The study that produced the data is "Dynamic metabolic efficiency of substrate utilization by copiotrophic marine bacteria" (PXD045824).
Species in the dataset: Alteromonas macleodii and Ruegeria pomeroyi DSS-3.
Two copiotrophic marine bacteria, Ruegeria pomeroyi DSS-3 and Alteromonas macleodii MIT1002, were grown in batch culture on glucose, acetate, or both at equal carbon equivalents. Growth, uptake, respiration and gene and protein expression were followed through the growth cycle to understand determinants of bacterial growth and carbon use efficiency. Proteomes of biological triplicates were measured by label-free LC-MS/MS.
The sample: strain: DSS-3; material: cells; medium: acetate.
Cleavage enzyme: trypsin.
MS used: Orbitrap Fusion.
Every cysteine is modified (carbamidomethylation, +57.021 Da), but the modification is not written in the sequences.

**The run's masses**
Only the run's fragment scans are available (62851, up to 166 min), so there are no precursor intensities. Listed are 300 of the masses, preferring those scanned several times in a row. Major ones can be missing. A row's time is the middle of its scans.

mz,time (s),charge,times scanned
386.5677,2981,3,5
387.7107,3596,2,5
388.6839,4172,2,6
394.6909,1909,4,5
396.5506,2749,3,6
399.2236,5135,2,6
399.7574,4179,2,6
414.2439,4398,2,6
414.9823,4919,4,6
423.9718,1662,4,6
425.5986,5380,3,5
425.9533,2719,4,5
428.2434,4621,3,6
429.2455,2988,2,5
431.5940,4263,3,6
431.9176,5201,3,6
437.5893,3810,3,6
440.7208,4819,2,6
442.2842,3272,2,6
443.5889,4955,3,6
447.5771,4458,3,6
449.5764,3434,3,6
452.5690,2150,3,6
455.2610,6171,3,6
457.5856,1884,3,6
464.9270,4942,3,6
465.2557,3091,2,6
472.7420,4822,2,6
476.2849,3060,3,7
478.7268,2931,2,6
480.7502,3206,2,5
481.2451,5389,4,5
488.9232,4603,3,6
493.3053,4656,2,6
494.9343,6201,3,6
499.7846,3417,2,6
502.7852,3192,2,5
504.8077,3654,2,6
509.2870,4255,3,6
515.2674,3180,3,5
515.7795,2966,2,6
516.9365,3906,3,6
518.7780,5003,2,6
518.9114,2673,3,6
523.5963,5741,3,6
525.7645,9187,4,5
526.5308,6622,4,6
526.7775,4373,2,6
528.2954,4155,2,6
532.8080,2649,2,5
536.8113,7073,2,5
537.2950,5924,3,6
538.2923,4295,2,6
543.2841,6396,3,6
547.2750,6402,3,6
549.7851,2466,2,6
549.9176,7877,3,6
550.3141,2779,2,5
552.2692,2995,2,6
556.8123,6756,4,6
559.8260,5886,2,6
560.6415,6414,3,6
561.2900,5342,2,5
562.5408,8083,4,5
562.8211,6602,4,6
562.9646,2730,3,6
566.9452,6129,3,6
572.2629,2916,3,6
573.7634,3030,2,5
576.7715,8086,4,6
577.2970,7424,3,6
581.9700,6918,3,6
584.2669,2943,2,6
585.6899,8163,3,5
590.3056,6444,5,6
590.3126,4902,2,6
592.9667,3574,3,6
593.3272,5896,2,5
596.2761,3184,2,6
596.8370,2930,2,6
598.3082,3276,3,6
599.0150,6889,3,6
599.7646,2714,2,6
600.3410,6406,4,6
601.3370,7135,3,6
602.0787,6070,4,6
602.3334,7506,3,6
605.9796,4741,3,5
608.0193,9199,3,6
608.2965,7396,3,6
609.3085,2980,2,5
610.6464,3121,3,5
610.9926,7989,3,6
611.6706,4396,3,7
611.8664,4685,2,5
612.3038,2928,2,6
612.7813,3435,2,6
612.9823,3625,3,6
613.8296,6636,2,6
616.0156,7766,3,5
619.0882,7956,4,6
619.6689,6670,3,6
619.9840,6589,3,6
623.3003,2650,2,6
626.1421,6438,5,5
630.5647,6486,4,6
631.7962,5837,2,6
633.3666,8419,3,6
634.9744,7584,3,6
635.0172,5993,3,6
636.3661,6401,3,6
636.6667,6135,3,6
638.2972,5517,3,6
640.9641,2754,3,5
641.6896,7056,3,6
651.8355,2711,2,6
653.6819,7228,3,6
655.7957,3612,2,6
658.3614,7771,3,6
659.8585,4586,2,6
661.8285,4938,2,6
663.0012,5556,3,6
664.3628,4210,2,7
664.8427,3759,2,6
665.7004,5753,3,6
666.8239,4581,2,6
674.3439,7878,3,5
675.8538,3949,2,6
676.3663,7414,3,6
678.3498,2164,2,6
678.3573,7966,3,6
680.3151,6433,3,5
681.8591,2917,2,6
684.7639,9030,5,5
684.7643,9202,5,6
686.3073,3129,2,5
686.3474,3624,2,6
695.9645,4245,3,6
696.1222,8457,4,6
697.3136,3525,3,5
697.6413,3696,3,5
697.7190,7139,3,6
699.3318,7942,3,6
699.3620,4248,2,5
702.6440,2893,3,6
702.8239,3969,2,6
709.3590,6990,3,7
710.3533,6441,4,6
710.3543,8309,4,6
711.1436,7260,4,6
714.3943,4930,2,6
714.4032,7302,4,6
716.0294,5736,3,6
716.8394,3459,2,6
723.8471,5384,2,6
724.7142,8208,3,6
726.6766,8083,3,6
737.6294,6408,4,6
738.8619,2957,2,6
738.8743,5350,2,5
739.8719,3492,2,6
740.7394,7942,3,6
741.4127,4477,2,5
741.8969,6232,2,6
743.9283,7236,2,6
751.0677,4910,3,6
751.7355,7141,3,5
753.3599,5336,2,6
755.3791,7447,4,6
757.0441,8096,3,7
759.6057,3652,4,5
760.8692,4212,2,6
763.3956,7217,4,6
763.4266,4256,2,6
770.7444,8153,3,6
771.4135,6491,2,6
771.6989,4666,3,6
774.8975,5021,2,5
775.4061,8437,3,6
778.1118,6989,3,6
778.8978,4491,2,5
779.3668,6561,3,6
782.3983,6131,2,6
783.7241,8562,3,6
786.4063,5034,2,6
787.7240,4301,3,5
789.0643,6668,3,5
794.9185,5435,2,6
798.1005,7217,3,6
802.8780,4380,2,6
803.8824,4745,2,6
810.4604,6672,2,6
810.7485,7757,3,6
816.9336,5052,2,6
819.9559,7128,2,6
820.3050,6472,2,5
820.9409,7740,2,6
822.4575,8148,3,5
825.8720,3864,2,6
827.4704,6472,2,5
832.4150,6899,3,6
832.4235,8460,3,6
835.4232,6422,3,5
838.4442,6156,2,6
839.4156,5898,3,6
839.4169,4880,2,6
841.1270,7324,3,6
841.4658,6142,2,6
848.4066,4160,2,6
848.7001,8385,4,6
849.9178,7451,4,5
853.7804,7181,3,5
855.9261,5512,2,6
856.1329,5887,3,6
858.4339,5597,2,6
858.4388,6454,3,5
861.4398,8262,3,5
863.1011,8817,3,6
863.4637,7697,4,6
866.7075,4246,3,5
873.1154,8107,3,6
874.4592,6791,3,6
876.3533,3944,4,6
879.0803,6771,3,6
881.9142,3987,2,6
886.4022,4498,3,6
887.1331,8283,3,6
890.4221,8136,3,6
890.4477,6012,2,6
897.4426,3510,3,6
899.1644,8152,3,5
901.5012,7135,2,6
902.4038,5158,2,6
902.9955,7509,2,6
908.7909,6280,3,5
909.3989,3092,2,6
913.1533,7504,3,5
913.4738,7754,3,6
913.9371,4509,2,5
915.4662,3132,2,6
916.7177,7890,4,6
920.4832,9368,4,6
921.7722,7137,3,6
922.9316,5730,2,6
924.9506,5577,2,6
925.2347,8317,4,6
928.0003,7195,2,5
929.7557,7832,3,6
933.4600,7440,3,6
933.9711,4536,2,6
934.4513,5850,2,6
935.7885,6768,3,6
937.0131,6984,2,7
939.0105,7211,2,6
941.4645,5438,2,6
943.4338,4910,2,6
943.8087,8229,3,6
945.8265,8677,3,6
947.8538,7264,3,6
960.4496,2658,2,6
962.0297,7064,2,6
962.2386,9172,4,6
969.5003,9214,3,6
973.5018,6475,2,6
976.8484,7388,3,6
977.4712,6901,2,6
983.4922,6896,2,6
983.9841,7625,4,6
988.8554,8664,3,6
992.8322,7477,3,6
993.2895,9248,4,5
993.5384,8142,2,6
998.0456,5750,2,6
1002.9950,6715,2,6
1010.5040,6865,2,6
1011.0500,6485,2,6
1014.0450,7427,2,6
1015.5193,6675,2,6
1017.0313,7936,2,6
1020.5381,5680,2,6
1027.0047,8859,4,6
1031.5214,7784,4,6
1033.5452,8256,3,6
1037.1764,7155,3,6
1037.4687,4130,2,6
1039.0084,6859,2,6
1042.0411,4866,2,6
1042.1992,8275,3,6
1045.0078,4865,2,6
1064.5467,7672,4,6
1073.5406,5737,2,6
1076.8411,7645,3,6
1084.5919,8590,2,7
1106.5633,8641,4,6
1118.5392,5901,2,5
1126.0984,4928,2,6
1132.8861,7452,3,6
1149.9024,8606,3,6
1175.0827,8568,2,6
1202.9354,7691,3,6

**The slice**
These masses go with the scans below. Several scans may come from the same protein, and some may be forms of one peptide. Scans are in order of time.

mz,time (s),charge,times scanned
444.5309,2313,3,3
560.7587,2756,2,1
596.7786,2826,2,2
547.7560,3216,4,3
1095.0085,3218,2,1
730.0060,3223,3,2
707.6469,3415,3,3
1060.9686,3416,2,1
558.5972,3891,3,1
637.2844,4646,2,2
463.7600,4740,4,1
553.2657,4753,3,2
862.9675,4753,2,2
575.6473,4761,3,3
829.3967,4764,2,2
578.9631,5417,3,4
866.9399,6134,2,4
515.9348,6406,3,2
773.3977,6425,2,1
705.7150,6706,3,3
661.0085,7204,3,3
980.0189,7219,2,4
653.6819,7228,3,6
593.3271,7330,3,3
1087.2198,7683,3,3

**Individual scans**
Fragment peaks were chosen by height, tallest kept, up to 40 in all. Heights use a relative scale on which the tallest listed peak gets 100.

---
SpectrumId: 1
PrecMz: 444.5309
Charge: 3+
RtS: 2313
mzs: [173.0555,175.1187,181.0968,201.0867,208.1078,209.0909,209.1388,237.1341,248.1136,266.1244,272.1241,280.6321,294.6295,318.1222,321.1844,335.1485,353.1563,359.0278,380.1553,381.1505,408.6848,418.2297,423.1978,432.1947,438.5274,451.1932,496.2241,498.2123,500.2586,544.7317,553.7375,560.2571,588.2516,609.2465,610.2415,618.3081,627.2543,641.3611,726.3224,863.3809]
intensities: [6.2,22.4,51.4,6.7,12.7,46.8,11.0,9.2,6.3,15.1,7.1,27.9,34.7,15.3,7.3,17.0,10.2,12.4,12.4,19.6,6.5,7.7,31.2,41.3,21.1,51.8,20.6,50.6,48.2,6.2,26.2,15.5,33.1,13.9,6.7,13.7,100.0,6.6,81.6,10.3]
Matched peaks: 175.12 y1, 335.15 y2, 498.21 y3, 627.25 y4, 726.32 y5, 863.38 y6, 432.19 y6^2, 496.22 y8^2, 553.74 y9^2, 318.12 y2-17, 609.25 y4-18, 544.73 y9-18^2, 208.11 b2-18, 209.09 b2-17, 380.16 b4-18, 451.19 b5-18, 588.25 b6-18, 294.63 b6-18^2, 408.68 b8-18^2, 438.53 precursor-18^3, 173.06 internal DG, 209.14 internal HV-28, 237.13 internal HV, 266.12 internal GAH, 381.15 internal DGAH
Top hit: QPDGAHVEYCR
Chance of being right: 99%
Source protein: Phospho-2-dehydro-3-deoxyheptonate aldolase (SPO1942, Q5LS28)

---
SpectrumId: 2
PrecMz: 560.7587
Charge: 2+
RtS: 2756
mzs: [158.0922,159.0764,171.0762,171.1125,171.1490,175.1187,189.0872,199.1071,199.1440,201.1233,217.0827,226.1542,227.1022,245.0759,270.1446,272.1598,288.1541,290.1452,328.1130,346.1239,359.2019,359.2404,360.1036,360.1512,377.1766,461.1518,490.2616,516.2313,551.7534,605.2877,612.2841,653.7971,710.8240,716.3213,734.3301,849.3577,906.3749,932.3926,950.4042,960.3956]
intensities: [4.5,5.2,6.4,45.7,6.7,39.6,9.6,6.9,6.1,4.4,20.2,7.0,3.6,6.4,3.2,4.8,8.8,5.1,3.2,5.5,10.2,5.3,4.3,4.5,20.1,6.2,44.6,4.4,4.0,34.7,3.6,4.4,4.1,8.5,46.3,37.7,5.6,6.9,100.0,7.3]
Matched peaks: 175.12 y1, 290.15 y2, 377.18 y3, 490.26 y4, 605.29 y5, 734.33 y6, 849.36 y7, 950.40 y8, 171.11 b2, 272.16 b3, 516.23 b5, 158.09 y1-17, 360.15 y3-17, 716.32 y6-18, 932.39 y8-18, 551.75 precursor-18^2, 189.09 internal TD-28, 201.12 internal VT, 217.08 internal TD, 245.08 internal DE, 328.11 internal TDE-18, 346.12 internal TDE, 360.10 internal DED, 461.15 internal TDED
Top hit: AVTDEDLSDR
Chance of being right: 99%
Source protein: Phospho-2-dehydro-3-deoxyheptonate aldolase (SPO1942, Q5LS28)

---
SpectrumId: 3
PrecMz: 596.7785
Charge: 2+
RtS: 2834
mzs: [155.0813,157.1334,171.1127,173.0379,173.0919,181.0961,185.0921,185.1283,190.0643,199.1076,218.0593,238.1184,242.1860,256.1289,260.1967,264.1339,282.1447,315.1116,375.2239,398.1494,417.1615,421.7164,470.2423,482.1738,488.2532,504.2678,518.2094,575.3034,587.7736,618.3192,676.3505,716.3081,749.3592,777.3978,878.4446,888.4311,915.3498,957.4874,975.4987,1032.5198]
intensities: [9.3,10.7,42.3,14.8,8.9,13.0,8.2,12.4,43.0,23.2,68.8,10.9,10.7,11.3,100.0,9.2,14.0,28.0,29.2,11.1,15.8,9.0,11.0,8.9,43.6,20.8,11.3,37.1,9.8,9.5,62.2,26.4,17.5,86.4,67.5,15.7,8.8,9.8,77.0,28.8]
Matched peaks: 260.20 y2, 375.22 y3, 504.27 y4, 575.30 y5, 676.35 y6, 777.40 y7, 878.44 y8, 975.50 y9, 488.25 y9^2, 1032.52 y10, 218.06 b2, 315.11 b3, 242.19 y2-18, 957.49 y9-18, 398.15 b4-18, 915.35 b9-18, 190.06 a2, 587.77 precursor-18^2, 155.08 internal GP, 171.11 internal PT-28, 173.09 internal TA, 181.10 internal PT-18, 199.11 internal PT, 238.12 internal GPT-18, 256.13 internal GPT, 417.16 internal TAED
Top hit: CGPTTTAEDLK
Chance of being right: 99%
Source protein: Phospho-2-dehydro-3-deoxyheptonate aldolase (SPO1942, Q5LS28)

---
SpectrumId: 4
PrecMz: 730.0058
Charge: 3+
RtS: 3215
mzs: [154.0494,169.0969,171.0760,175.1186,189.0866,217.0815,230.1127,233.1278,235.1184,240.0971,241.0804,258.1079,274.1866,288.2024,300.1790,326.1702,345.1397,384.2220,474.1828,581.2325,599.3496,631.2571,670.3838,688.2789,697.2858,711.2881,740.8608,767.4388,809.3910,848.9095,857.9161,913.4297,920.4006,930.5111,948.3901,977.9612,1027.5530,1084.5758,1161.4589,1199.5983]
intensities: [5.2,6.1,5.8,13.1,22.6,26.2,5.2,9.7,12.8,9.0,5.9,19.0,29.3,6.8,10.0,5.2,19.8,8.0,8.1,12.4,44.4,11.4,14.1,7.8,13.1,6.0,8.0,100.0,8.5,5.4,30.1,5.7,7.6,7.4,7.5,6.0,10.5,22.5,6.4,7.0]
Matched peaks: 175.12 y1, 274.19 y2, 599.35 y5, 300.18 y5^2, 670.38 y6, 767.44 y7, 384.22 y7^2, 1027.55 y9, 1084.58 y10, 1199.60 y11, 740.86 y14^2, 809.39 y15^2, 857.92 y16^2, 217.08 b2, 345.14 b3, 474.18 b4, 1161.46 b11, 581.23 b11^2, 711.29 b13^2, 848.91 y16-18^2, 913.43 y17-18^2, 977.96 y18-17^2, 189.09 a2, 169.10 internal PA, 230.11 internal EQ-28, 235.12 internal PH, 240.10 internal EQ-18, 258.11 internal EQ, 326.17 internal PVE, 631.26 internal PHSGHD
Top hit: SEQEPHSGHDGPYPAPVEVR
Chance of being right: 99%
Source protein: Thioesterase family protein (SPO0836, Q5LV66)

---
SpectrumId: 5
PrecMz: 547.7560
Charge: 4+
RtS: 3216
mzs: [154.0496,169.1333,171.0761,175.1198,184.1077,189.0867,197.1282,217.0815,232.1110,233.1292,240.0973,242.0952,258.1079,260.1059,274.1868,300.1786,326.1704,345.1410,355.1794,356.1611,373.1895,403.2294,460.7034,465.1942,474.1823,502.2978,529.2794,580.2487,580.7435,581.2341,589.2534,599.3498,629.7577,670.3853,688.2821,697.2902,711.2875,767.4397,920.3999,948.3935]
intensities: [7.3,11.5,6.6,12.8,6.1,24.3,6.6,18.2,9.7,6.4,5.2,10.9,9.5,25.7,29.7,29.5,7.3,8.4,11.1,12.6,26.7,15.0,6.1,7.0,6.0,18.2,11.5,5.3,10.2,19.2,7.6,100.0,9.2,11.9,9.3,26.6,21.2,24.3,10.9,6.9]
The same neutral mass as scan 4, at another charge and at about the same time. The peaks in common include that scan's b11^2, b13^2, y1, y2, y5, y5^2, y6 and y7.
Matched peaks: 175.12 y1, 274.19 y2, 403.23 y3, 502.30 y4, 599.35 y5, 300.18 y5^2, 670.39 y6, 767.44 y7, 217.08 b2, 345.14 b3, 474.18 b4, 581.23 b11^2, 629.76 b12^2, 711.29 b13^2, 189.09 a2, 169.13 internal PV-28, 197.13 internal PV, 240.10 internal EQ-18, 258.11 internal EQ, 326.17 internal PVE
Top hit: SEQEPHSGHDGPYPAPVEVR
Chance of being right: 99%
Source protein: Thioesterase family protein (SPO0836, Q5LV66)

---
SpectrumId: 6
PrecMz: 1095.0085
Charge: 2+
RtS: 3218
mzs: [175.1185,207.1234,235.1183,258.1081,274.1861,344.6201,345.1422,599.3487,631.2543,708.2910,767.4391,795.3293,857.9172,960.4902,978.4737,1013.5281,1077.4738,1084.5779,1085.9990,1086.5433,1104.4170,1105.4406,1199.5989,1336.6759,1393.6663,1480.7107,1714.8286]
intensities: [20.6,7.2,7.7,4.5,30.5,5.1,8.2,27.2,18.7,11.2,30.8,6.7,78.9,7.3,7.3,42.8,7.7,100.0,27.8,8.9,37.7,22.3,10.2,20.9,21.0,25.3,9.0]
Matched peaks: 175.12 y1, 274.19 y2, 599.35 y5, 767.44 y7, 1084.58 y10, 1199.60 y11, 1336.68 y12, 1393.67 y13, 1480.71 y14, 1714.83 y16, 857.92 y16^2, 345.14 b3, 708.29 b6, 795.33 b7, 1104.42 b10, 1086.00 precursor-17^2, 207.12 internal PH-28, 235.12 internal PH, 258.11 internal EQ, 631.25 internal PHSGHD
Top hit: SEQEPHSGHDGPYPAPVEVR with an M+1 precursor
Chance of being right: 99%
Source protein: Thioesterase family protein (SPO0836, Q5LV66)

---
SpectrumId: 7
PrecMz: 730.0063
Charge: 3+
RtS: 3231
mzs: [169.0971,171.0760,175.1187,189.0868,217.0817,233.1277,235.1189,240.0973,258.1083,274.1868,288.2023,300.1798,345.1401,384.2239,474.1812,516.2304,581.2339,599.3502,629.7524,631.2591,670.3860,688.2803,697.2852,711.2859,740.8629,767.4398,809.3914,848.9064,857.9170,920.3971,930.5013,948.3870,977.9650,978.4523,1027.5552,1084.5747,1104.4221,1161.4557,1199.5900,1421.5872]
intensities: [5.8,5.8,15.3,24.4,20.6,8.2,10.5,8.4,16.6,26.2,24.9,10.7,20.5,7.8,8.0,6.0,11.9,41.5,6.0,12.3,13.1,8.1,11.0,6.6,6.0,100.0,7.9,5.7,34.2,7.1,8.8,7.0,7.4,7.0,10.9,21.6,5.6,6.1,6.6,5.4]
The same precursor as scan 4 and at about the same time. The peaks in common include scan 4's y7, y7^2, y9, y10, y11, y14^2, y15^2 and y16^2.
Matched peaks: 175.12 y1, 274.19 y2, 599.35 y5, 300.18 y5^2, 670.39 y6, 767.44 y7, 384.22 y7^2, 930.50 y8, 1027.56 y9, 1084.57 y10, 1199.59 y11, 740.86 y14^2, 809.39 y15^2, 857.92 y16^2, 217.08 b2, 345.14 b3, 474.18 b4, 1104.42 b10, 1161.46 b11, 581.23 b11^2, 629.75 b12^2, 711.29 b13^2, 848.91 y16-18^2, 977.97 y18-17^2, 189.09 a2, 169.10 internal PA, 235.12 internal PH, 240.10 internal EQ-18, 258.11 internal EQ, 516.23 internal PHSGH, 631.26 internal PHSGHD
Top hit: SEQEPHSGHDGPYPAPVEVR
Chance of being right: 99%
Source protein: Thioesterase family protein (SPO0836, Q5LV66)

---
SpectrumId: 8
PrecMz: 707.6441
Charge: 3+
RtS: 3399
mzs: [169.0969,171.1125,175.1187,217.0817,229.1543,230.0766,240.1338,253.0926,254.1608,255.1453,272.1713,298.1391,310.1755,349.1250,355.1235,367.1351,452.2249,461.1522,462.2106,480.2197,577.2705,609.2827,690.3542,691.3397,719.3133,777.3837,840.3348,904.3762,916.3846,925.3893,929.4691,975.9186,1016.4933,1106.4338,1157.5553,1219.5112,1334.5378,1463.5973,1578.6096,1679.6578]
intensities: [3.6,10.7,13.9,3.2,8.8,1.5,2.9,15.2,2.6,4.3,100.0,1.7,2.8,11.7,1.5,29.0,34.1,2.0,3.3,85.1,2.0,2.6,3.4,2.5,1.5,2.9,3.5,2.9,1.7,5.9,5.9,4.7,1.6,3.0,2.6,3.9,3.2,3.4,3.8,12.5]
Matched peaks: 175.12 y1, 272.17 y2, 719.31 y6, 975.92 y16^2, 171.11 b2, 925.39 b16^2, 254.16 y2-18, 255.15 y2-17, 916.38 b16-18^2, 461.15 internal TDED
Top hit: AVTDEDLSDRYHTACDPR
Chance of being right: 60%
Source protein: Phospho-2-dehydro-3-deoxyheptonate aldolase (SPO1942, Q5LS28), if the peptide is right

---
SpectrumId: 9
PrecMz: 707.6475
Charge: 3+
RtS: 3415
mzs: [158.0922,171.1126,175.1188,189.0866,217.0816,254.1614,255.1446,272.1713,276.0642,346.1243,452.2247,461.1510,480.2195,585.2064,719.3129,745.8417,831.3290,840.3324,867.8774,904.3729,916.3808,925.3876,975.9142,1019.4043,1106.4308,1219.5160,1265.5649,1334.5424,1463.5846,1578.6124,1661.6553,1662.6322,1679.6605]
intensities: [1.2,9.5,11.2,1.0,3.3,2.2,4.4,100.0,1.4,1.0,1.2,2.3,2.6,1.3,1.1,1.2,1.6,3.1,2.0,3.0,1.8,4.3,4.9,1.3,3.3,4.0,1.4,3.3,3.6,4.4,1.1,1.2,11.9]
Matched peaks: 175.12 y1, 272.17 y2, 719.31 y6, 745.84 y12^2, 975.91 y16^2, 171.11 b2, 1265.56 b11, 867.88 b15^2, 925.39 b16^2, 158.09 y1-17, 254.16 y2-18, 255.14 y2-17, 916.38 b16-18^2, 189.09 internal TD-28, 217.08 internal TD, 276.06 internal CD, 346.12 internal TDE, 461.15 internal TDED
Top hit: AVTDEDLSDRYHTACDPR
Chance of being right: 90%
Source protein: Phospho-2-dehydro-3-deoxyheptonate aldolase (SPO1942, Q5LS28)

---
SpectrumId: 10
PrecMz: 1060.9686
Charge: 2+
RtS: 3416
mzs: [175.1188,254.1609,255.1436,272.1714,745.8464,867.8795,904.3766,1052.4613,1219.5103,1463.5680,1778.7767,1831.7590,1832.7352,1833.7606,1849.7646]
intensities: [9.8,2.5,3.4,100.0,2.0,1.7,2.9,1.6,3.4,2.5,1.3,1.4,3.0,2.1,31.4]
Same neutral mass as scan 9, at another charge and at about the same time. The peaks in common include that scan's b15^2, y1, y2 and y12^2.
Matched peaks: 175.12 y1, 272.17 y2, 745.85 y12^2, 867.88 b15^2, 1849.76 b16, 254.16 y2-18, 255.14 y2-17, 1831.76 b16-18, 1832.74 b16-17, 1052.46 precursor-17^2
Top hit: AVTDEDLSDRYHTACDPR
Chance of being right: 60%
Source protein: Phospho-2-dehydro-3-deoxyheptonate aldolase (SPO1942, Q5LS28), if the peptide is right

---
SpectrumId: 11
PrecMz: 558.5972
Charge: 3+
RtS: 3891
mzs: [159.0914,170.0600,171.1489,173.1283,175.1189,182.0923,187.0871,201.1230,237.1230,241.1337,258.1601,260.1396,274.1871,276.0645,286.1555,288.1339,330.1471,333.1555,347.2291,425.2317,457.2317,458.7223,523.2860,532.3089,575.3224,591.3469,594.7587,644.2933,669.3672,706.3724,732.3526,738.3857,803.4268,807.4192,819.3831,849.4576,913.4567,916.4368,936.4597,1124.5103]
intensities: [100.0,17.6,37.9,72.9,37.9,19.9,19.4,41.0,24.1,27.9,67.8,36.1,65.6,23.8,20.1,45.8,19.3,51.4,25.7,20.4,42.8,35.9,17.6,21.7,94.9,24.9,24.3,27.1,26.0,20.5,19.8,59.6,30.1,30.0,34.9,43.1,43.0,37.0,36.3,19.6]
Matched peaks: 532.31 y5, 669.37 y6, 913.46 y8, 457.23 y8^2, 594.76 y10^2, 644.29 y11^2, 201.12 b2, 849.46 y8-64, 425.23 y8-64^2, 1124.51 y10-64, 173.13 a2, 159.09 imm W
Top hit: VTWVCDPM[Oxidation]HGNTIK
Chance of being right: 90%
Source protein: Phospho-2-dehydro-3-deoxyheptonate aldolase (SPO1942, Q5LS28)

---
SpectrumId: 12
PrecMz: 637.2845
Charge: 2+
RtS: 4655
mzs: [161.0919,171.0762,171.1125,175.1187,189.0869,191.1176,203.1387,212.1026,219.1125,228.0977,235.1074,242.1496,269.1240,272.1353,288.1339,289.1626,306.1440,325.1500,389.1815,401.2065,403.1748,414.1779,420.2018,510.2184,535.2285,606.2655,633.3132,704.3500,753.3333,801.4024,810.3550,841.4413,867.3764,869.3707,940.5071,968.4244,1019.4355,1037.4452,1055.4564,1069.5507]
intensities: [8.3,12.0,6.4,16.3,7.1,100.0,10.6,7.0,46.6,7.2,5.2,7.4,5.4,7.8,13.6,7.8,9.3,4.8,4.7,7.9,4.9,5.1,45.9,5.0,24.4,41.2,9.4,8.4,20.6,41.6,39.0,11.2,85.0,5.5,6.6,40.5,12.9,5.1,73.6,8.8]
Matched peaks: 175.12 y1, 289.16 y2, 420.20 y3, 535.23 y4, 606.27 y5, 753.33 y6, 810.36 y7, 867.38 y8, 968.42 y9, 1055.46 y10, 219.11 b2, 306.14 b3, 272.14 y2-17, 403.17 y3-17, 1037.45 y10-18, 288.13 b3-18, 389.18 b4-18, 191.12 a2, 161.09 internal ST-28, 171.08 internal ST-18, 189.09 internal ST, 235.11 internal FS
Top hit: AFSTGGFADMNR
Chance of being right: 99%
Source protein: Phospho-2-dehydro-3-deoxyheptonate aldolase (SPO1942, Q5LS28)

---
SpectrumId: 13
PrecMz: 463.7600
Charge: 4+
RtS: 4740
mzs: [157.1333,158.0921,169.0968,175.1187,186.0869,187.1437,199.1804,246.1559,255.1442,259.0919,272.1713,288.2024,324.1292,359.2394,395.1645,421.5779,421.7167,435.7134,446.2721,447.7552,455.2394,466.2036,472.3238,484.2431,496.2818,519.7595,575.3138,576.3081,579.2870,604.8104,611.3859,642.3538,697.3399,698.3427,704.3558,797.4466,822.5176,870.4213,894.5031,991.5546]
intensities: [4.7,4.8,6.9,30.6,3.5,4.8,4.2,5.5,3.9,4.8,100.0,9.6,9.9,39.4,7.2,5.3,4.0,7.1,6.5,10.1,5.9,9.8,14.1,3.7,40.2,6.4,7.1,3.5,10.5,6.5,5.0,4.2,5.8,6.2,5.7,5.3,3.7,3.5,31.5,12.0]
Matched peaks: 175.12 y1, 288.20 y2, 359.24 y3, 472.32 y4, 324.13 b3, 395.16 b4, 466.20 b5, 579.29 b6, 870.42 b9, 435.71 b9^2, 484.24 b10^2, 519.76 b11^2, 604.81 b13^2, 158.09 y1-17
Top hit: ADHAALPGHPAIGATLALR
Chance of being right: 99%
Source protein: Thioesterase family protein (SPO0836, Q5LV66)

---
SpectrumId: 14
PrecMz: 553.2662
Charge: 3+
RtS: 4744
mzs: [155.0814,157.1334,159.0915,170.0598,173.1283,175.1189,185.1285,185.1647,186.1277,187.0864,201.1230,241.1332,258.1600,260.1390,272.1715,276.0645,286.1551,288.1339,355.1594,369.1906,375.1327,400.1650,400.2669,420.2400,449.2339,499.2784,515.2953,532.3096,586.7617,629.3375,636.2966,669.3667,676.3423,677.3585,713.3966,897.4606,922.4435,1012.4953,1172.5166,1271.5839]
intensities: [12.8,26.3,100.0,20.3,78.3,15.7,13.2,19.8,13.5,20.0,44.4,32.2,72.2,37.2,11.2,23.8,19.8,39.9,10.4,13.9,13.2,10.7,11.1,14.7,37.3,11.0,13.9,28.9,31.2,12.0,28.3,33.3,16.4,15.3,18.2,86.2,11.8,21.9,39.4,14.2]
Compared with scan 11, this peptide measures about 15.99 Da lighter. Shared peaks include that scan's b2, y5 and y6. Moved by the same mass, divided by the ion's charge: scan 11's y8 to 897.46, y8^2 to 449.23, y10^2 to 586.76, y11^2 to 636.30.
Matched peaks: 532.31 y5, 669.37 y6, 897.46 y8, 449.23 y8^2, 1012.50 y9, 1172.52 y10, 586.76 y10^2, 1271.58 y11, 636.30 y11^2, 201.12 b2, 369.19 b3-18, 173.13 a2, 258.16 internal WV-28, 260.14 internal TW-28, 276.06 internal CD, 286.16 internal WV, 288.13 internal TW, 375.13 internal VCD, 159.09 imm W
Top hit: VTWVCDPMHGNTIK
Chance of being right: 99%
Source protein: Phospho-2-dehydro-3-deoxyheptonate aldolase (SPO1942, Q5LS28)

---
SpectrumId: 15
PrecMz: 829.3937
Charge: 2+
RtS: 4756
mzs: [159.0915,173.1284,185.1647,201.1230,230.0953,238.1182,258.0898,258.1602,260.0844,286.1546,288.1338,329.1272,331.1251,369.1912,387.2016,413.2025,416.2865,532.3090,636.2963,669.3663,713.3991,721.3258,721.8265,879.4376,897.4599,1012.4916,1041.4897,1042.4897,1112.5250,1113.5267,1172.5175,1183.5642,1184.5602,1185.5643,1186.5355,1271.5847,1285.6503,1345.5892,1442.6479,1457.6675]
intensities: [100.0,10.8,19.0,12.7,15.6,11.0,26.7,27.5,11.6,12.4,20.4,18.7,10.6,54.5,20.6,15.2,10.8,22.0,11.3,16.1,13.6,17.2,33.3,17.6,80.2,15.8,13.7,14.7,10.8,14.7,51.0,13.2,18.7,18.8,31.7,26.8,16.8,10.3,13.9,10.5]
Same neutral mass as scan 14, at another charge and at about the same time. The peaks in common include scan 14's b2, y5, y6, y8, y9, y10, y11 and y11^2.
Matched peaks: 532.31 y5, 669.37 y6, 897.46 y8, 1012.49 y9, 1172.52 y10, 1271.58 y11, 636.30 y11^2, 1457.67 y12, 201.12 b2, 387.20 b3, 369.19 b3-18, 173.13 a2, 258.16 internal WV-28, 286.15 internal WV, 288.13 internal TW, 159.09 imm W
Top hit: VTWVCDPMHGNTIK
Chance of being right: 99%
Source protein: Phospho-2-dehydro-3-deoxyheptonate aldolase (SPO1942, Q5LS28)

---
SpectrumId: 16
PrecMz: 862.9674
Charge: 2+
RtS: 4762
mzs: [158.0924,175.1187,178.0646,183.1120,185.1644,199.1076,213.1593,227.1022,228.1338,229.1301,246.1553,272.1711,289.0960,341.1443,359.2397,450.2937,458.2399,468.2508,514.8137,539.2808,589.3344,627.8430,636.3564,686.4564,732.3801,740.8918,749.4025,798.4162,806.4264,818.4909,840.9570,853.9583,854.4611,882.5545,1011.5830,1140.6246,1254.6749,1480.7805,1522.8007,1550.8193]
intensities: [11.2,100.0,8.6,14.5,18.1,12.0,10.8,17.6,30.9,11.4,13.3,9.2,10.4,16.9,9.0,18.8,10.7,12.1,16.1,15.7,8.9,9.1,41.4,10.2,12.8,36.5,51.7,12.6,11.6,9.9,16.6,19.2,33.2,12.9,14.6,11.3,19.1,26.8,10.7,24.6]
Matched peaks: 175.12 y1, 246.16 y2, 359.24 y3, 686.46 y6, 450.29 y8^2, 514.81 y9^2, 636.36 y11^2, 749.40 y13^2, 806.43 y14^2, 228.13 b2, 1550.82 b14, 158.09 y1-17, 229.13 y2-17, 882.55 y8-17, 1254.67 y11-17, 627.84 y11-17^2, 1480.78 y13-17, 740.89 y13-17^2, 853.96 precursor-18^2, 854.46 precursor-17^2, 199.11 internal PE-28, 227.10 internal PE, 341.14 internal NPE
Top hit: LNPENEEGRLTLIAR
Chance of being right: 99%
Source protein: Phospho-2-dehydro-3-deoxyheptonate aldolase (SPO1942, Q5LS28)

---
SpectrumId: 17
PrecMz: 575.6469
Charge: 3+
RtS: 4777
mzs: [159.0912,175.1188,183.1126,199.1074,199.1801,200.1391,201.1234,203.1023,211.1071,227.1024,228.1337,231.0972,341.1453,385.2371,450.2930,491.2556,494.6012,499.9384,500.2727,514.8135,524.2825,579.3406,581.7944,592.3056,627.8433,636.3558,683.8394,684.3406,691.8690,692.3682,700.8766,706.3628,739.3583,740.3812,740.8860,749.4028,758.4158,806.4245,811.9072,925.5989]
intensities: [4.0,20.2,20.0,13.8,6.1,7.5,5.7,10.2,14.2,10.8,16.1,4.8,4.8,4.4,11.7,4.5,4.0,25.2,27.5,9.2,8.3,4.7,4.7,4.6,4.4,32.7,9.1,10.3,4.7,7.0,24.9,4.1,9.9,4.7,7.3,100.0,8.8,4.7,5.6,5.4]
The same neutral mass as scan 16, in a different charge state and at about the same time. Recurring here: scan 16's b2, y1, y8^2, y9^2, y11^2, y13^2 and y14^2.
Matched peaks: 175.12 y1, 450.29 y8^2, 514.81 y9^2, 636.36 y11^2, 700.88 y12^2, 749.40 y13^2, 499.94 y13^3, 806.42 y14^2, 228.13 b2, 627.84 y11-17^2, 691.87 y12-18^2, 692.37 y12-17^2, 740.89 y13-17^2, 211.11 b2-17, 200.14 a2, 199.11 internal PE-28, 227.10 internal PE, 341.15 internal NPE, 500.27 y13^3+i
Top hit: LNPENEEGRLTLIAR
Chance of being right: 99%
Source protein: Phospho-2-dehydro-3-deoxyheptonate aldolase (SPO1942, Q5LS28)

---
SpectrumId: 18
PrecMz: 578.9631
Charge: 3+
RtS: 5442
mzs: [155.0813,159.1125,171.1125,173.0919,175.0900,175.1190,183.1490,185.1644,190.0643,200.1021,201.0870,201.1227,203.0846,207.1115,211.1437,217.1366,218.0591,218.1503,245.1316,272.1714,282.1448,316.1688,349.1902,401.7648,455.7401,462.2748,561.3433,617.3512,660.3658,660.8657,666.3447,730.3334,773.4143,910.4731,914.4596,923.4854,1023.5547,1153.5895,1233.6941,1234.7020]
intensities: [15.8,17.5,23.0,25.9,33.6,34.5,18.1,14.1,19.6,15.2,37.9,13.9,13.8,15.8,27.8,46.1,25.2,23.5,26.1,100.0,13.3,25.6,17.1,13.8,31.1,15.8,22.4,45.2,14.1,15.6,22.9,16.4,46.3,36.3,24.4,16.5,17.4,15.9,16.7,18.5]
Matched peaks: 218.15 y2, 349.19 y3, 462.27 y4, 561.34 y5, 401.76 y7^2, 660.37 y12^2, 218.06 b2, 201.12 y2-17, 190.06 a2, 660.87 y12^2+i
Top hit: CGPTTTAEDLKVLMAK
Chance of being right: 90%
Source protein: Phospho-2-dehydro-3-deoxyheptonate aldolase (SPO1942, Q5LS28)

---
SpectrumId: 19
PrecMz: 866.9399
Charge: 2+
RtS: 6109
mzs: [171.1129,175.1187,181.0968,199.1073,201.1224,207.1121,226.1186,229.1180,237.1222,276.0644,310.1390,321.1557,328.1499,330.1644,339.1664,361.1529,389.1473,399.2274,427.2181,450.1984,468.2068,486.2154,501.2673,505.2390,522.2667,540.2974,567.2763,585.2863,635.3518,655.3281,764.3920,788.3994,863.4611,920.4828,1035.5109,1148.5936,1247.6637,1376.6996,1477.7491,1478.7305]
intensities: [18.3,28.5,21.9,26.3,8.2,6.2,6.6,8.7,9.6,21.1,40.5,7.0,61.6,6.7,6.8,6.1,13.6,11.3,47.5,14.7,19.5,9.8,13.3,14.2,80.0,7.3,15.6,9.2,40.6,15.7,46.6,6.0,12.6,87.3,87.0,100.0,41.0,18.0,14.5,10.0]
Matched peaks: 175.12 y1, 522.27 y4, 635.35 y5, 764.39 y6, 863.46 y7, 920.48 y8, 1035.51 y9, 1148.59 y10, 1247.66 y11, 1376.70 y12, 1477.75 y13, 486.22 b5, 585.29 b6, 321.16 y2-17, 505.24 y4-17, 339.17 b4-18, 468.21 b5-18, 567.28 b6-18, 171.11 internal PT-28, 181.10 internal PT-18, 199.11 internal PT, 201.12 internal EV-28, 229.12 internal EV, 310.14 internal PTE-18, 328.15 internal PTE, 330.16 internal TEV, 427.22 internal PTEV, 655.33 internal PTEVLD
Top hit: SAPTEVLDGVELPSYR
Chance of being right: 99%
Source protein: Phospho-2-dehydro-3-deoxyheptonate aldolase (SPO1942, Q5LS28)

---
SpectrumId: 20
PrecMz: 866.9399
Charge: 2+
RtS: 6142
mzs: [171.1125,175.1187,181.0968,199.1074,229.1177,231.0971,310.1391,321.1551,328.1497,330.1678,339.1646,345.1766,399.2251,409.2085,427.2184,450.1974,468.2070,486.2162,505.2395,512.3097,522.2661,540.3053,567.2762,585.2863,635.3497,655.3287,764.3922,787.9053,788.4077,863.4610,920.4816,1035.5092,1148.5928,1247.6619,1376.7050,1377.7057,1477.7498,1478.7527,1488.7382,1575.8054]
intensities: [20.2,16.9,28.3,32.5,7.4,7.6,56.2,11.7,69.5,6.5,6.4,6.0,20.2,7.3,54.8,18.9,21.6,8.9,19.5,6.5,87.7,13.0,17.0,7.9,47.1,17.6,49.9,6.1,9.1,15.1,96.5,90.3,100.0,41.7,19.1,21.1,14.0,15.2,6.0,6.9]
Same precursor as scan 19. Recurring here: scan 19's y6, y7, y8, y9, y10, y11, y12 and y13.
Matched peaks: 175.12 y1, 522.27 y4, 635.35 y5, 764.39 y6, 863.46 y7, 920.48 y8, 1035.51 y9, 1148.59 y10, 1247.66 y11, 1376.71 y12, 1477.75 y13, 787.91 y14^2, 486.22 b5, 585.29 b6, 321.16 y2-17, 505.24 y4-17, 339.16 b4-18, 468.21 b5-18, 567.28 b6-18, 171.11 internal PT-28, 181.10 internal PT-18, 199.11 internal PT, 229.12 internal EV, 231.10 internal TE, 310.14 internal PTE-18, 328.15 internal PTE, 330.17 internal TEV, 399.23 internal GVEL, 427.22 internal PTEV, 540.31 internal PTEVL, 655.33 internal PTEVLD, 788.41 y14^2+i, 1377.71 y12+i, 1478.75 y13+i
Top hit: SAPTEVLDGVELPSYR
Chance of being right: 99%
Source protein: Phospho-2-dehydro-3-deoxyheptonate aldolase (SPO1942, Q5LS28)

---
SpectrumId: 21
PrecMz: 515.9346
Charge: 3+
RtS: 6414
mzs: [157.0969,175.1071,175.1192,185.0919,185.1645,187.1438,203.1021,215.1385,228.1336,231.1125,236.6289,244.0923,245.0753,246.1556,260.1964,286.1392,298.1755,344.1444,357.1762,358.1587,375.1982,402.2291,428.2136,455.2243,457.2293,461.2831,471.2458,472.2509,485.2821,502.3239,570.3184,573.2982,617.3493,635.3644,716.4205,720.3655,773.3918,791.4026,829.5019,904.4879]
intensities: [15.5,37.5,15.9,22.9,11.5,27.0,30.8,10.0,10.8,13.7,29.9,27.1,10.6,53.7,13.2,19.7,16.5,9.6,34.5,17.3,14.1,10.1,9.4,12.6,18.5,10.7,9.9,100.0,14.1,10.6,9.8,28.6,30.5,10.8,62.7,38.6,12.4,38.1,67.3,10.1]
Matched peaks: 175.12 y1, 246.16 y2, 375.20 y3, 472.25 y4, 236.63 y4^2, 573.30 y5, 720.37 y6, 791.40 y7, 904.49 y8, 286.14 b3, 455.22 y4-17, 773.39 y7-18, 357.18 internal INE, 428.21 internal NELA
Top hit: GDIINELAFTPEAR
Chance of being right: 99%
Source protein: Phospho-2-dehydro-3-deoxyheptonate aldolase (SPO1942, Q5LS28)
Probably mixed in: TTLVDELLK, charge 2, m/z 516.30; its peaks: 203.10 b2, 260.20 y2, 502.32 y4, 617.35 y5, 716.42 y6, 829.50 y7

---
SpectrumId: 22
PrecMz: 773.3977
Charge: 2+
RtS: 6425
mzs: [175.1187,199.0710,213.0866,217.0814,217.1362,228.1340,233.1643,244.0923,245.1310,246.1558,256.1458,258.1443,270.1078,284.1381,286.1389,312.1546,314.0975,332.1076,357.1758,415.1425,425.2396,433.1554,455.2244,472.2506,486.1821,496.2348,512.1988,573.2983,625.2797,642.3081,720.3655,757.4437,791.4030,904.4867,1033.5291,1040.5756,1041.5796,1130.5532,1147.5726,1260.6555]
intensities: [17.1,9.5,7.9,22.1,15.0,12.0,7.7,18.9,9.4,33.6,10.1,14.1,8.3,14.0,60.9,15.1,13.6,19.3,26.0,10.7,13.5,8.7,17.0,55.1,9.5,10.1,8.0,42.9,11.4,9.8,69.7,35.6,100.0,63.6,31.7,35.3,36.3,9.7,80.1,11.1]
Same neutral mass as scan 21, at another charge and at about the same time. Recurring here: scan 21's b3, y1, y2, y4, y5, y6, y7 and y8.
Matched peaks: 175.12 y1, 246.16 y2, 472.25 y4, 573.30 y5, 720.37 y6, 791.40 y7, 904.49 y8, 1033.53 y9, 1147.57 y10, 1260.66 y11, 286.14 b3, 642.31 b6, 455.22 y4-17, 1130.55 y10-17, 496.23 b5-17, 625.28 b6-17, 258.14 a3, 228.13 internal IN, 244.09 internal NE, 357.18 internal INE
Top hit: GDIINELAFTPEAR
Chance of being right: 99%
Source protein: Phospho-2-dehydro-3-deoxyheptonate aldolase (SPO1942, Q5LS28)

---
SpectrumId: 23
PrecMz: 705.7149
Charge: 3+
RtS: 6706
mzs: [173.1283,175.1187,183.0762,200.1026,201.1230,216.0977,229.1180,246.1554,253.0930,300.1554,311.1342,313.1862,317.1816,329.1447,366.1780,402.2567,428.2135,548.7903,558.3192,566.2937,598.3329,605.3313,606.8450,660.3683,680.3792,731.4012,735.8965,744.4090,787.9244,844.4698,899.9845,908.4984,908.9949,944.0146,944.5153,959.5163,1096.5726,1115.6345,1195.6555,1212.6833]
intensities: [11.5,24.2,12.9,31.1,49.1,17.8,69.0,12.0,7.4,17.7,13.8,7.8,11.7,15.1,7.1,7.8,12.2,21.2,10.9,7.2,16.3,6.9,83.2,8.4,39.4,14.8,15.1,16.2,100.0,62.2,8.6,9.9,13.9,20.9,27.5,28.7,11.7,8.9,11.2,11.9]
Matched peaks: 175.12 y1, 402.26 y3, 1115.63 y10, 558.32 y10^2, 1212.68 y11, 606.85 y11^2, 680.38 y12^2, 744.41 y13^2, 787.92 y14^2, 844.47 y15^2, 908.50 y16^2, 944.01 y17^2, 229.12 b2, 300.16 b3, 428.21 b4, 1195.66 y11-17, 598.33 y11-17^2, 735.90 y13-17^2, 899.98 y16-17^2, 201.12 a2, 200.10 internal AQ, 216.10 internal SQ, 311.13 internal EAQ-18, 313.19 internal AQL, 329.14 internal EAQ, 908.99 y16^2+i, 944.52 y17^2+i
Top hit: VEAQLSQFPPLVFAGEARR
Chance of being right: 99%
Source protein: Phospho-2-dehydro-3-deoxyheptonate aldolase (SPO1942, Q5LS28)

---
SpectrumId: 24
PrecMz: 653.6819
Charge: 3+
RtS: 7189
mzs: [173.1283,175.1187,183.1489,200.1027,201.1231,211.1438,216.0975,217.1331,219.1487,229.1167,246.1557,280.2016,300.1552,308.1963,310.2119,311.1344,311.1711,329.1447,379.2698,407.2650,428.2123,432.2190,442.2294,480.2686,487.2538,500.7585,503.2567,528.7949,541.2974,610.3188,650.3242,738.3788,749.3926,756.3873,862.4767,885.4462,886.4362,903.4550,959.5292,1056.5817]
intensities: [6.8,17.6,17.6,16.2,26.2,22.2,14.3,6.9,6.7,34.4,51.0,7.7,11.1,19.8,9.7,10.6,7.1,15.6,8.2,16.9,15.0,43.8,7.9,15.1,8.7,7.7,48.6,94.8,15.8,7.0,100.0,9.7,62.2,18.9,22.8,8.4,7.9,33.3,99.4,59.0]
Compared with scan 23, this peptide measures about 156.10 Da lighter. The peaks in common include scan 23's b2, b3, b4 and y1. Shifted by that mass, divided by the ion's charge: that scan's y3 to 246.16 (y2 here), y10 to 959.53 (y9 here), y10^2 to 480.27 (y9^2 here), y11 to 1056.58 (y10 here), y11^2 to 528.79 (y10^2 here).
Matched peaks: 175.12 y1, 246.16 y2, 432.22 y4, 503.26 y5, 650.32 y6, 749.39 y7, 862.48 y8, 959.53 y9, 480.27 y9^2, 1056.58 y10, 528.79 y10^2, 229.12 b2, 300.16 b3, 428.21 b4, 541.30 b5, 756.39 b7, 903.46 b8, 610.32 b6-18, 738.38 b7-18, 885.45 b8-18, 886.44 b8-17, 201.12 a2, 183.15 internal PL-28, 200.10 internal AQ, 211.14 internal PL, 216.10 internal SQ, 308.20 internal PPL, 310.21 internal PLV, 311.13 internal EAQ-18, 329.14 internal EAQ, 407.27 internal PPLV, 442.23 internal EAQL
Top hit: VEAQLSQFPPLVFAGEAR
Chance of being right: 99%
Source protein: Phospho-2-dehydro-3-deoxyheptonate aldolase (SPO1942, Q5LS28)

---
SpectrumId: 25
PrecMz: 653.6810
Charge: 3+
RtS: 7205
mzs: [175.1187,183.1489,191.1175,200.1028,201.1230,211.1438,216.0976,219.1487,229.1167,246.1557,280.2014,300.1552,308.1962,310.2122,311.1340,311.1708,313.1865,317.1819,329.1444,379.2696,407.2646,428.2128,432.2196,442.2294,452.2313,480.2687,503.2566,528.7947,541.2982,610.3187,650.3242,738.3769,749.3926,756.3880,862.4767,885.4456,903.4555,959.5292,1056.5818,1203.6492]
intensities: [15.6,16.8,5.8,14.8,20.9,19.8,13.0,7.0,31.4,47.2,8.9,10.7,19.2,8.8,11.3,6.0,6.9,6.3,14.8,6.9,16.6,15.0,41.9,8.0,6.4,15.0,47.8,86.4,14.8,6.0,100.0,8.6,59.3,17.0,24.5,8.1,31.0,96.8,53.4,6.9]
Same precursor as scan 24 and at about the same time. Recurring here: that scan's y5, y6, y7, y8, y9, y9^2, y10 and y10^2.
Matched peaks: 175.12 y1, 246.16 y2, 432.22 y4, 503.26 y5, 650.32 y6, 749.39 y7, 862.48 y8, 959.53 y9, 480.27 y9^2, 1056.58 y10, 528.79 y10^2, 1203.65 y11, 229.12 b2, 300.16 b3, 428.21 b4, 541.30 b5, 756.39 b7, 903.46 b8, 610.32 b6-18, 738.38 b7-18, 885.45 b8-18, 201.12 a2, 183.15 internal PL-28, 200.10 internal AQ, 211.14 internal PL, 216.10 internal SQ, 308.20 internal PPL, 310.21 internal PLV, 311.13 internal EAQ-18, 313.19 internal AQL, 329.14 internal EAQ, 407.26 internal PPLV, 442.23 internal EAQL
Top hit: VEAQLSQFPPLVFAGEAR
Chance of being right: 99%
Source protein: Phospho-2-dehydro-3-deoxyheptonate aldolase (SPO1942, Q5LS28)

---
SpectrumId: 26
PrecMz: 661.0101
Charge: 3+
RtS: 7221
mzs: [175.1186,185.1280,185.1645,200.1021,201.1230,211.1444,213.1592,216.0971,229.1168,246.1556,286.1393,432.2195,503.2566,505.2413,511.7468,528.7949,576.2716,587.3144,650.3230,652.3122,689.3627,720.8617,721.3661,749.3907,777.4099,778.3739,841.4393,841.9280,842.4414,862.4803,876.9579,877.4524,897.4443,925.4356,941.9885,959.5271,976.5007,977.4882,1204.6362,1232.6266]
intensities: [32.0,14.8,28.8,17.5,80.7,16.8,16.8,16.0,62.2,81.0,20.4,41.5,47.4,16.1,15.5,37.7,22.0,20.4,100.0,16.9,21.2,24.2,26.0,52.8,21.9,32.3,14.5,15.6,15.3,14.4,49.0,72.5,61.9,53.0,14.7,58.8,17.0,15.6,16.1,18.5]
Matched peaks: no ion series assigned
Top hit: none found

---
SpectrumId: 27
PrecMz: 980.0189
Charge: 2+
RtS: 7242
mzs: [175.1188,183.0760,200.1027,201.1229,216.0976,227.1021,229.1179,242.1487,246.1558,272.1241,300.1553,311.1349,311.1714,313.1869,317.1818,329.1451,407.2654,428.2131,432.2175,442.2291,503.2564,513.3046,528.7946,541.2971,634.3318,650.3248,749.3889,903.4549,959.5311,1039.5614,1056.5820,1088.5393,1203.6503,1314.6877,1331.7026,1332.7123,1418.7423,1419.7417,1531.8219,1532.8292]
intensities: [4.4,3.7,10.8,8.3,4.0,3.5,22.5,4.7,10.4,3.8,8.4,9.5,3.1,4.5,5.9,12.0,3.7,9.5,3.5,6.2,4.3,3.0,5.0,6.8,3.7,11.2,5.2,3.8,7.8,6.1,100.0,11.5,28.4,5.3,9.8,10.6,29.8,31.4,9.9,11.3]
Same neutral mass as scan 24, at another charge. Recurring here: scan 24's y2, y4, y5, y6, y7, y9, y10 and y10^2.
Matched peaks: 175.12 y1, 246.16 y2, 432.22 y4, 503.26 y5, 650.32 y6, 749.39 y7, 959.53 y9, 1056.58 y10, 528.79 y10^2, 1203.65 y11, 1331.70 y12, 1418.74 y13, 1531.82 y14, 229.12 b2, 300.16 b3, 428.21 b4, 541.30 b5, 903.45 b8, 1039.56 y10-17, 1314.69 y12-17, 201.12 a2, 513.30 a5, 200.10 internal AQ, 216.10 internal SQ, 242.15 internal QL, 311.13 internal EAQ-18, 313.19 internal AQL, 329.15 internal EAQ, 407.27 internal PPLV, 442.23 internal EAQL, 1332.71 y12+i, 1419.74 y13+i, 1532.83 y14+i
Top hit: VEAQLSQFPPLVFAGEAR
Chance of being right: 99%
Source protein: Phospho-2-dehydro-3-deoxyheptonate aldolase (SPO1942, Q5LS28)

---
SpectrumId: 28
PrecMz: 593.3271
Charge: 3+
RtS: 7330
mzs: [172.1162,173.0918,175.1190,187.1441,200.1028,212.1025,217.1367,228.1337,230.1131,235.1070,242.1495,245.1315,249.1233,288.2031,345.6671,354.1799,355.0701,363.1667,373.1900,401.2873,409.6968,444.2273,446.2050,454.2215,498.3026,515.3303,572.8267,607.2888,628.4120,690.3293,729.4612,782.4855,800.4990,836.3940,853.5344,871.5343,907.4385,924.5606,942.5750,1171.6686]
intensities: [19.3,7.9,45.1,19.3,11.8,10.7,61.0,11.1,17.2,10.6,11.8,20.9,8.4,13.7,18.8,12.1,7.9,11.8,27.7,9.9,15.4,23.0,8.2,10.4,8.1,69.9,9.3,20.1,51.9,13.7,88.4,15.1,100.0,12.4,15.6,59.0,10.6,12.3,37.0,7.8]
Matched peaks: 175.12 y1, 288.20 y2, 401.29 y3, 515.33 y4, 628.41 y5, 729.46 y6, 800.50 y7, 871.53 y8, 942.58 y9, 1171.67 y11, 245.13 b2, 373.19 b3, 444.23 b4, 607.29 b5, 836.39 b7, 907.44 b8, 498.30 y4-17, 782.49 y7-18, 924.56 y9-18, 690.33 b6-18, 217.14 a2, 173.09 internal AT, 200.10 internal QA, 212.10 internal TQ-18, 228.13 internal LN, 230.11 internal TQ, 235.11 internal AY, 242.15 internal LQ, 363.17 internal QAY
Top hit: MLQAYTQAAATLNLLR
Chance of being right: 99%
Source protein: Phospho-2-dehydro-3-deoxyheptonate aldolase (SPO1942, Q5LS28)

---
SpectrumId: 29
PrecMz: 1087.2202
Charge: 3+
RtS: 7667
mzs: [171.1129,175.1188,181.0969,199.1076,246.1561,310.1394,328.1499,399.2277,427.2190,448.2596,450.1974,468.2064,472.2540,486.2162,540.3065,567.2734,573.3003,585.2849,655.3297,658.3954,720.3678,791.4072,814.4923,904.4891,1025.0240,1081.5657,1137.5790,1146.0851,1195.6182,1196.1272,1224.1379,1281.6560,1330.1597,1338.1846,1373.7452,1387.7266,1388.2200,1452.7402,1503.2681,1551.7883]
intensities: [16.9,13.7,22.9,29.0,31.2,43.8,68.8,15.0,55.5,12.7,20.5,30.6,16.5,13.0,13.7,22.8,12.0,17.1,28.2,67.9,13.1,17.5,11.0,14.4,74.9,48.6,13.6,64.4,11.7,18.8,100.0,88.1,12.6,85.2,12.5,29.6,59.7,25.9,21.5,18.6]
Relative to scan 19, this peptide measures about 1526.77 Da heavier. The peaks in common include scan 19's b5, b6 and y1.
Matched peaks: 175.12 y1, 246.16 y2, 472.25 y4, 573.30 y5, 720.37 y6, 791.41 y7, 904.49 y8, 1373.75 y12, 1025.02 y18^2, 1081.57 y19^2, 1146.09 y20^2, 1195.62 y21^2, 1224.14 y22^2, 1281.66 y23^2, 1338.18 y24^2, 1387.73 y25^2, 486.22 b5, 585.28 b6, 1137.58 y20-17^2, 468.21 b5-18, 567.27 b6-18, 171.11 internal PT-28, 181.10 internal PT-18, 199.11 internal PT, 310.14 internal PTE-18, 328.15 internal PTE, 427.22 internal PTEV, 540.31 internal PTEVL, 655.33 internal PTEVLD, 1196.13 y21^2+i, 1388.22 y25^2+i
Top hit: SAPTEVLDGVELPSYRGDIINELAFTPEAR
Chance of being right: 99%
Source protein: Phospho-2-dehydro-3-deoxyheptonate aldolase (SPO1942, Q5LS28)

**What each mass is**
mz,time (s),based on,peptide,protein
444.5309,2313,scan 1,QPDGAHVEYCR,Phospho-2-dehydro-3-deoxyheptonate aldolase (Q5LS28)
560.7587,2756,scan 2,AVTDEDLSDR,Phospho-2-dehydro-3-deoxyheptonate aldolase (Q5LS28)
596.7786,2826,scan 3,CGPTTTAEDLK,Phospho-2-dehydro-3-deoxyheptonate aldolase (Q5LS28)
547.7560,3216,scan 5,SEQEPHSGHDGPYPAPVEVR,Thioesterase family protein (Q5LV66)
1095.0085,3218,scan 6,SEQEPHSGHDGPYPAPVEVR with an M+1 precursor,Thioesterase family protein (Q5LV66)
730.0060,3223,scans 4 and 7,SEQEPHSGHDGPYPAPVEVR,Thioesterase family protein (Q5LV66)
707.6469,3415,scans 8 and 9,AVTDEDLSDRYHTACDPR,Phospho-2-dehydro-3-deoxyheptonate aldolase (Q5LS28)
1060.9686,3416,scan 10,AVTDEDLSDRYHTACDPR (uncertain),"Phospho-2-dehydro-3-deoxyheptonate aldolase (Q5LS28), if the peptide is right"
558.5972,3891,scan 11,VTWVCDPM[Oxidation]HGNTIK,Phospho-2-dehydro-3-deoxyheptonate aldolase (Q5LS28)
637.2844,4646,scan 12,AFSTGGFADMNR,Phospho-2-dehydro-3-deoxyheptonate aldolase (Q5LS28)
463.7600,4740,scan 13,ADHAALPGHPAIGATLALR,Thioesterase family protein (Q5LV66)
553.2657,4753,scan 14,VTWVCDPMHGNTIK,Phospho-2-dehydro-3-deoxyheptonate aldolase (Q5LS28)
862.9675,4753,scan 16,LNPENEEGRLTLIAR,Phospho-2-dehydro-3-deoxyheptonate aldolase (Q5LS28)
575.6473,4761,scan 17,LNPENEEGRLTLIAR,Phospho-2-dehydro-3-deoxyheptonate aldolase (Q5LS28)
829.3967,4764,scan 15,VTWVCDPMHGNTIK,Phospho-2-dehydro-3-deoxyheptonate aldolase (Q5LS28)
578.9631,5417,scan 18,CGPTTTAEDLKVLMAK,Phospho-2-dehydro-3-deoxyheptonate aldolase (Q5LS28)
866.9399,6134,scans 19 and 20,SAPTEVLDGVELPSYR,Phospho-2-dehydro-3-deoxyheptonate aldolase (Q5LS28)
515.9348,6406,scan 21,GDIINELAFTPEAR,Phospho-2-dehydro-3-deoxyheptonate aldolase (Q5LS28)
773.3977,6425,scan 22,GDIINELAFTPEAR,Phospho-2-dehydro-3-deoxyheptonate aldolase (Q5LS28)
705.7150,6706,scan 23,VEAQLSQFPPLVFAGEARR,Phospho-2-dehydro-3-deoxyheptonate aldolase (Q5LS28)
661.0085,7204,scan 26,unassigned,-
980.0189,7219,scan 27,VEAQLSQFPPLVFAGEAR,Phospho-2-dehydro-3-deoxyheptonate aldolase (Q5LS28)
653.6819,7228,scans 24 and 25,VEAQLSQFPPLVFAGEAR,Phospho-2-dehydro-3-deoxyheptonate aldolase (Q5LS28)
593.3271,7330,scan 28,MLQAYTQAAATLNLLR,Phospho-2-dehydro-3-deoxyheptonate aldolase (Q5LS28)
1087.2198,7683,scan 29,SAPTEVLDGVELPSYRGDIINELAFTPEAR,Phospho-2-dehydro-3-deoxyheptonate aldolase (Q5LS28)

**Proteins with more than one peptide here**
- Scans 1, 2, 3, 9, 11, 12, 14, 15, 16, 17, 18, 19, 20, 21, 22, 23, 24, 25, 27, 28 and 29: 14 peptides of Phospho-2-dehydro-3-deoxyheptonate aldolase (SPO1942, Q5LS28). These scans cover residues 38-56, 126-155, 162-189, 279-289, 299-329, 353-366 and 418-435 of its 465 residues. Scans 8 and 10 may belong here too.
- Scans 4, 5, 6, 7 and 13: 2 peptides of Thioesterase family protein (SPO0836, Q5LV66). These scans cover residues 2-21 and 152-170 of its 171 residues.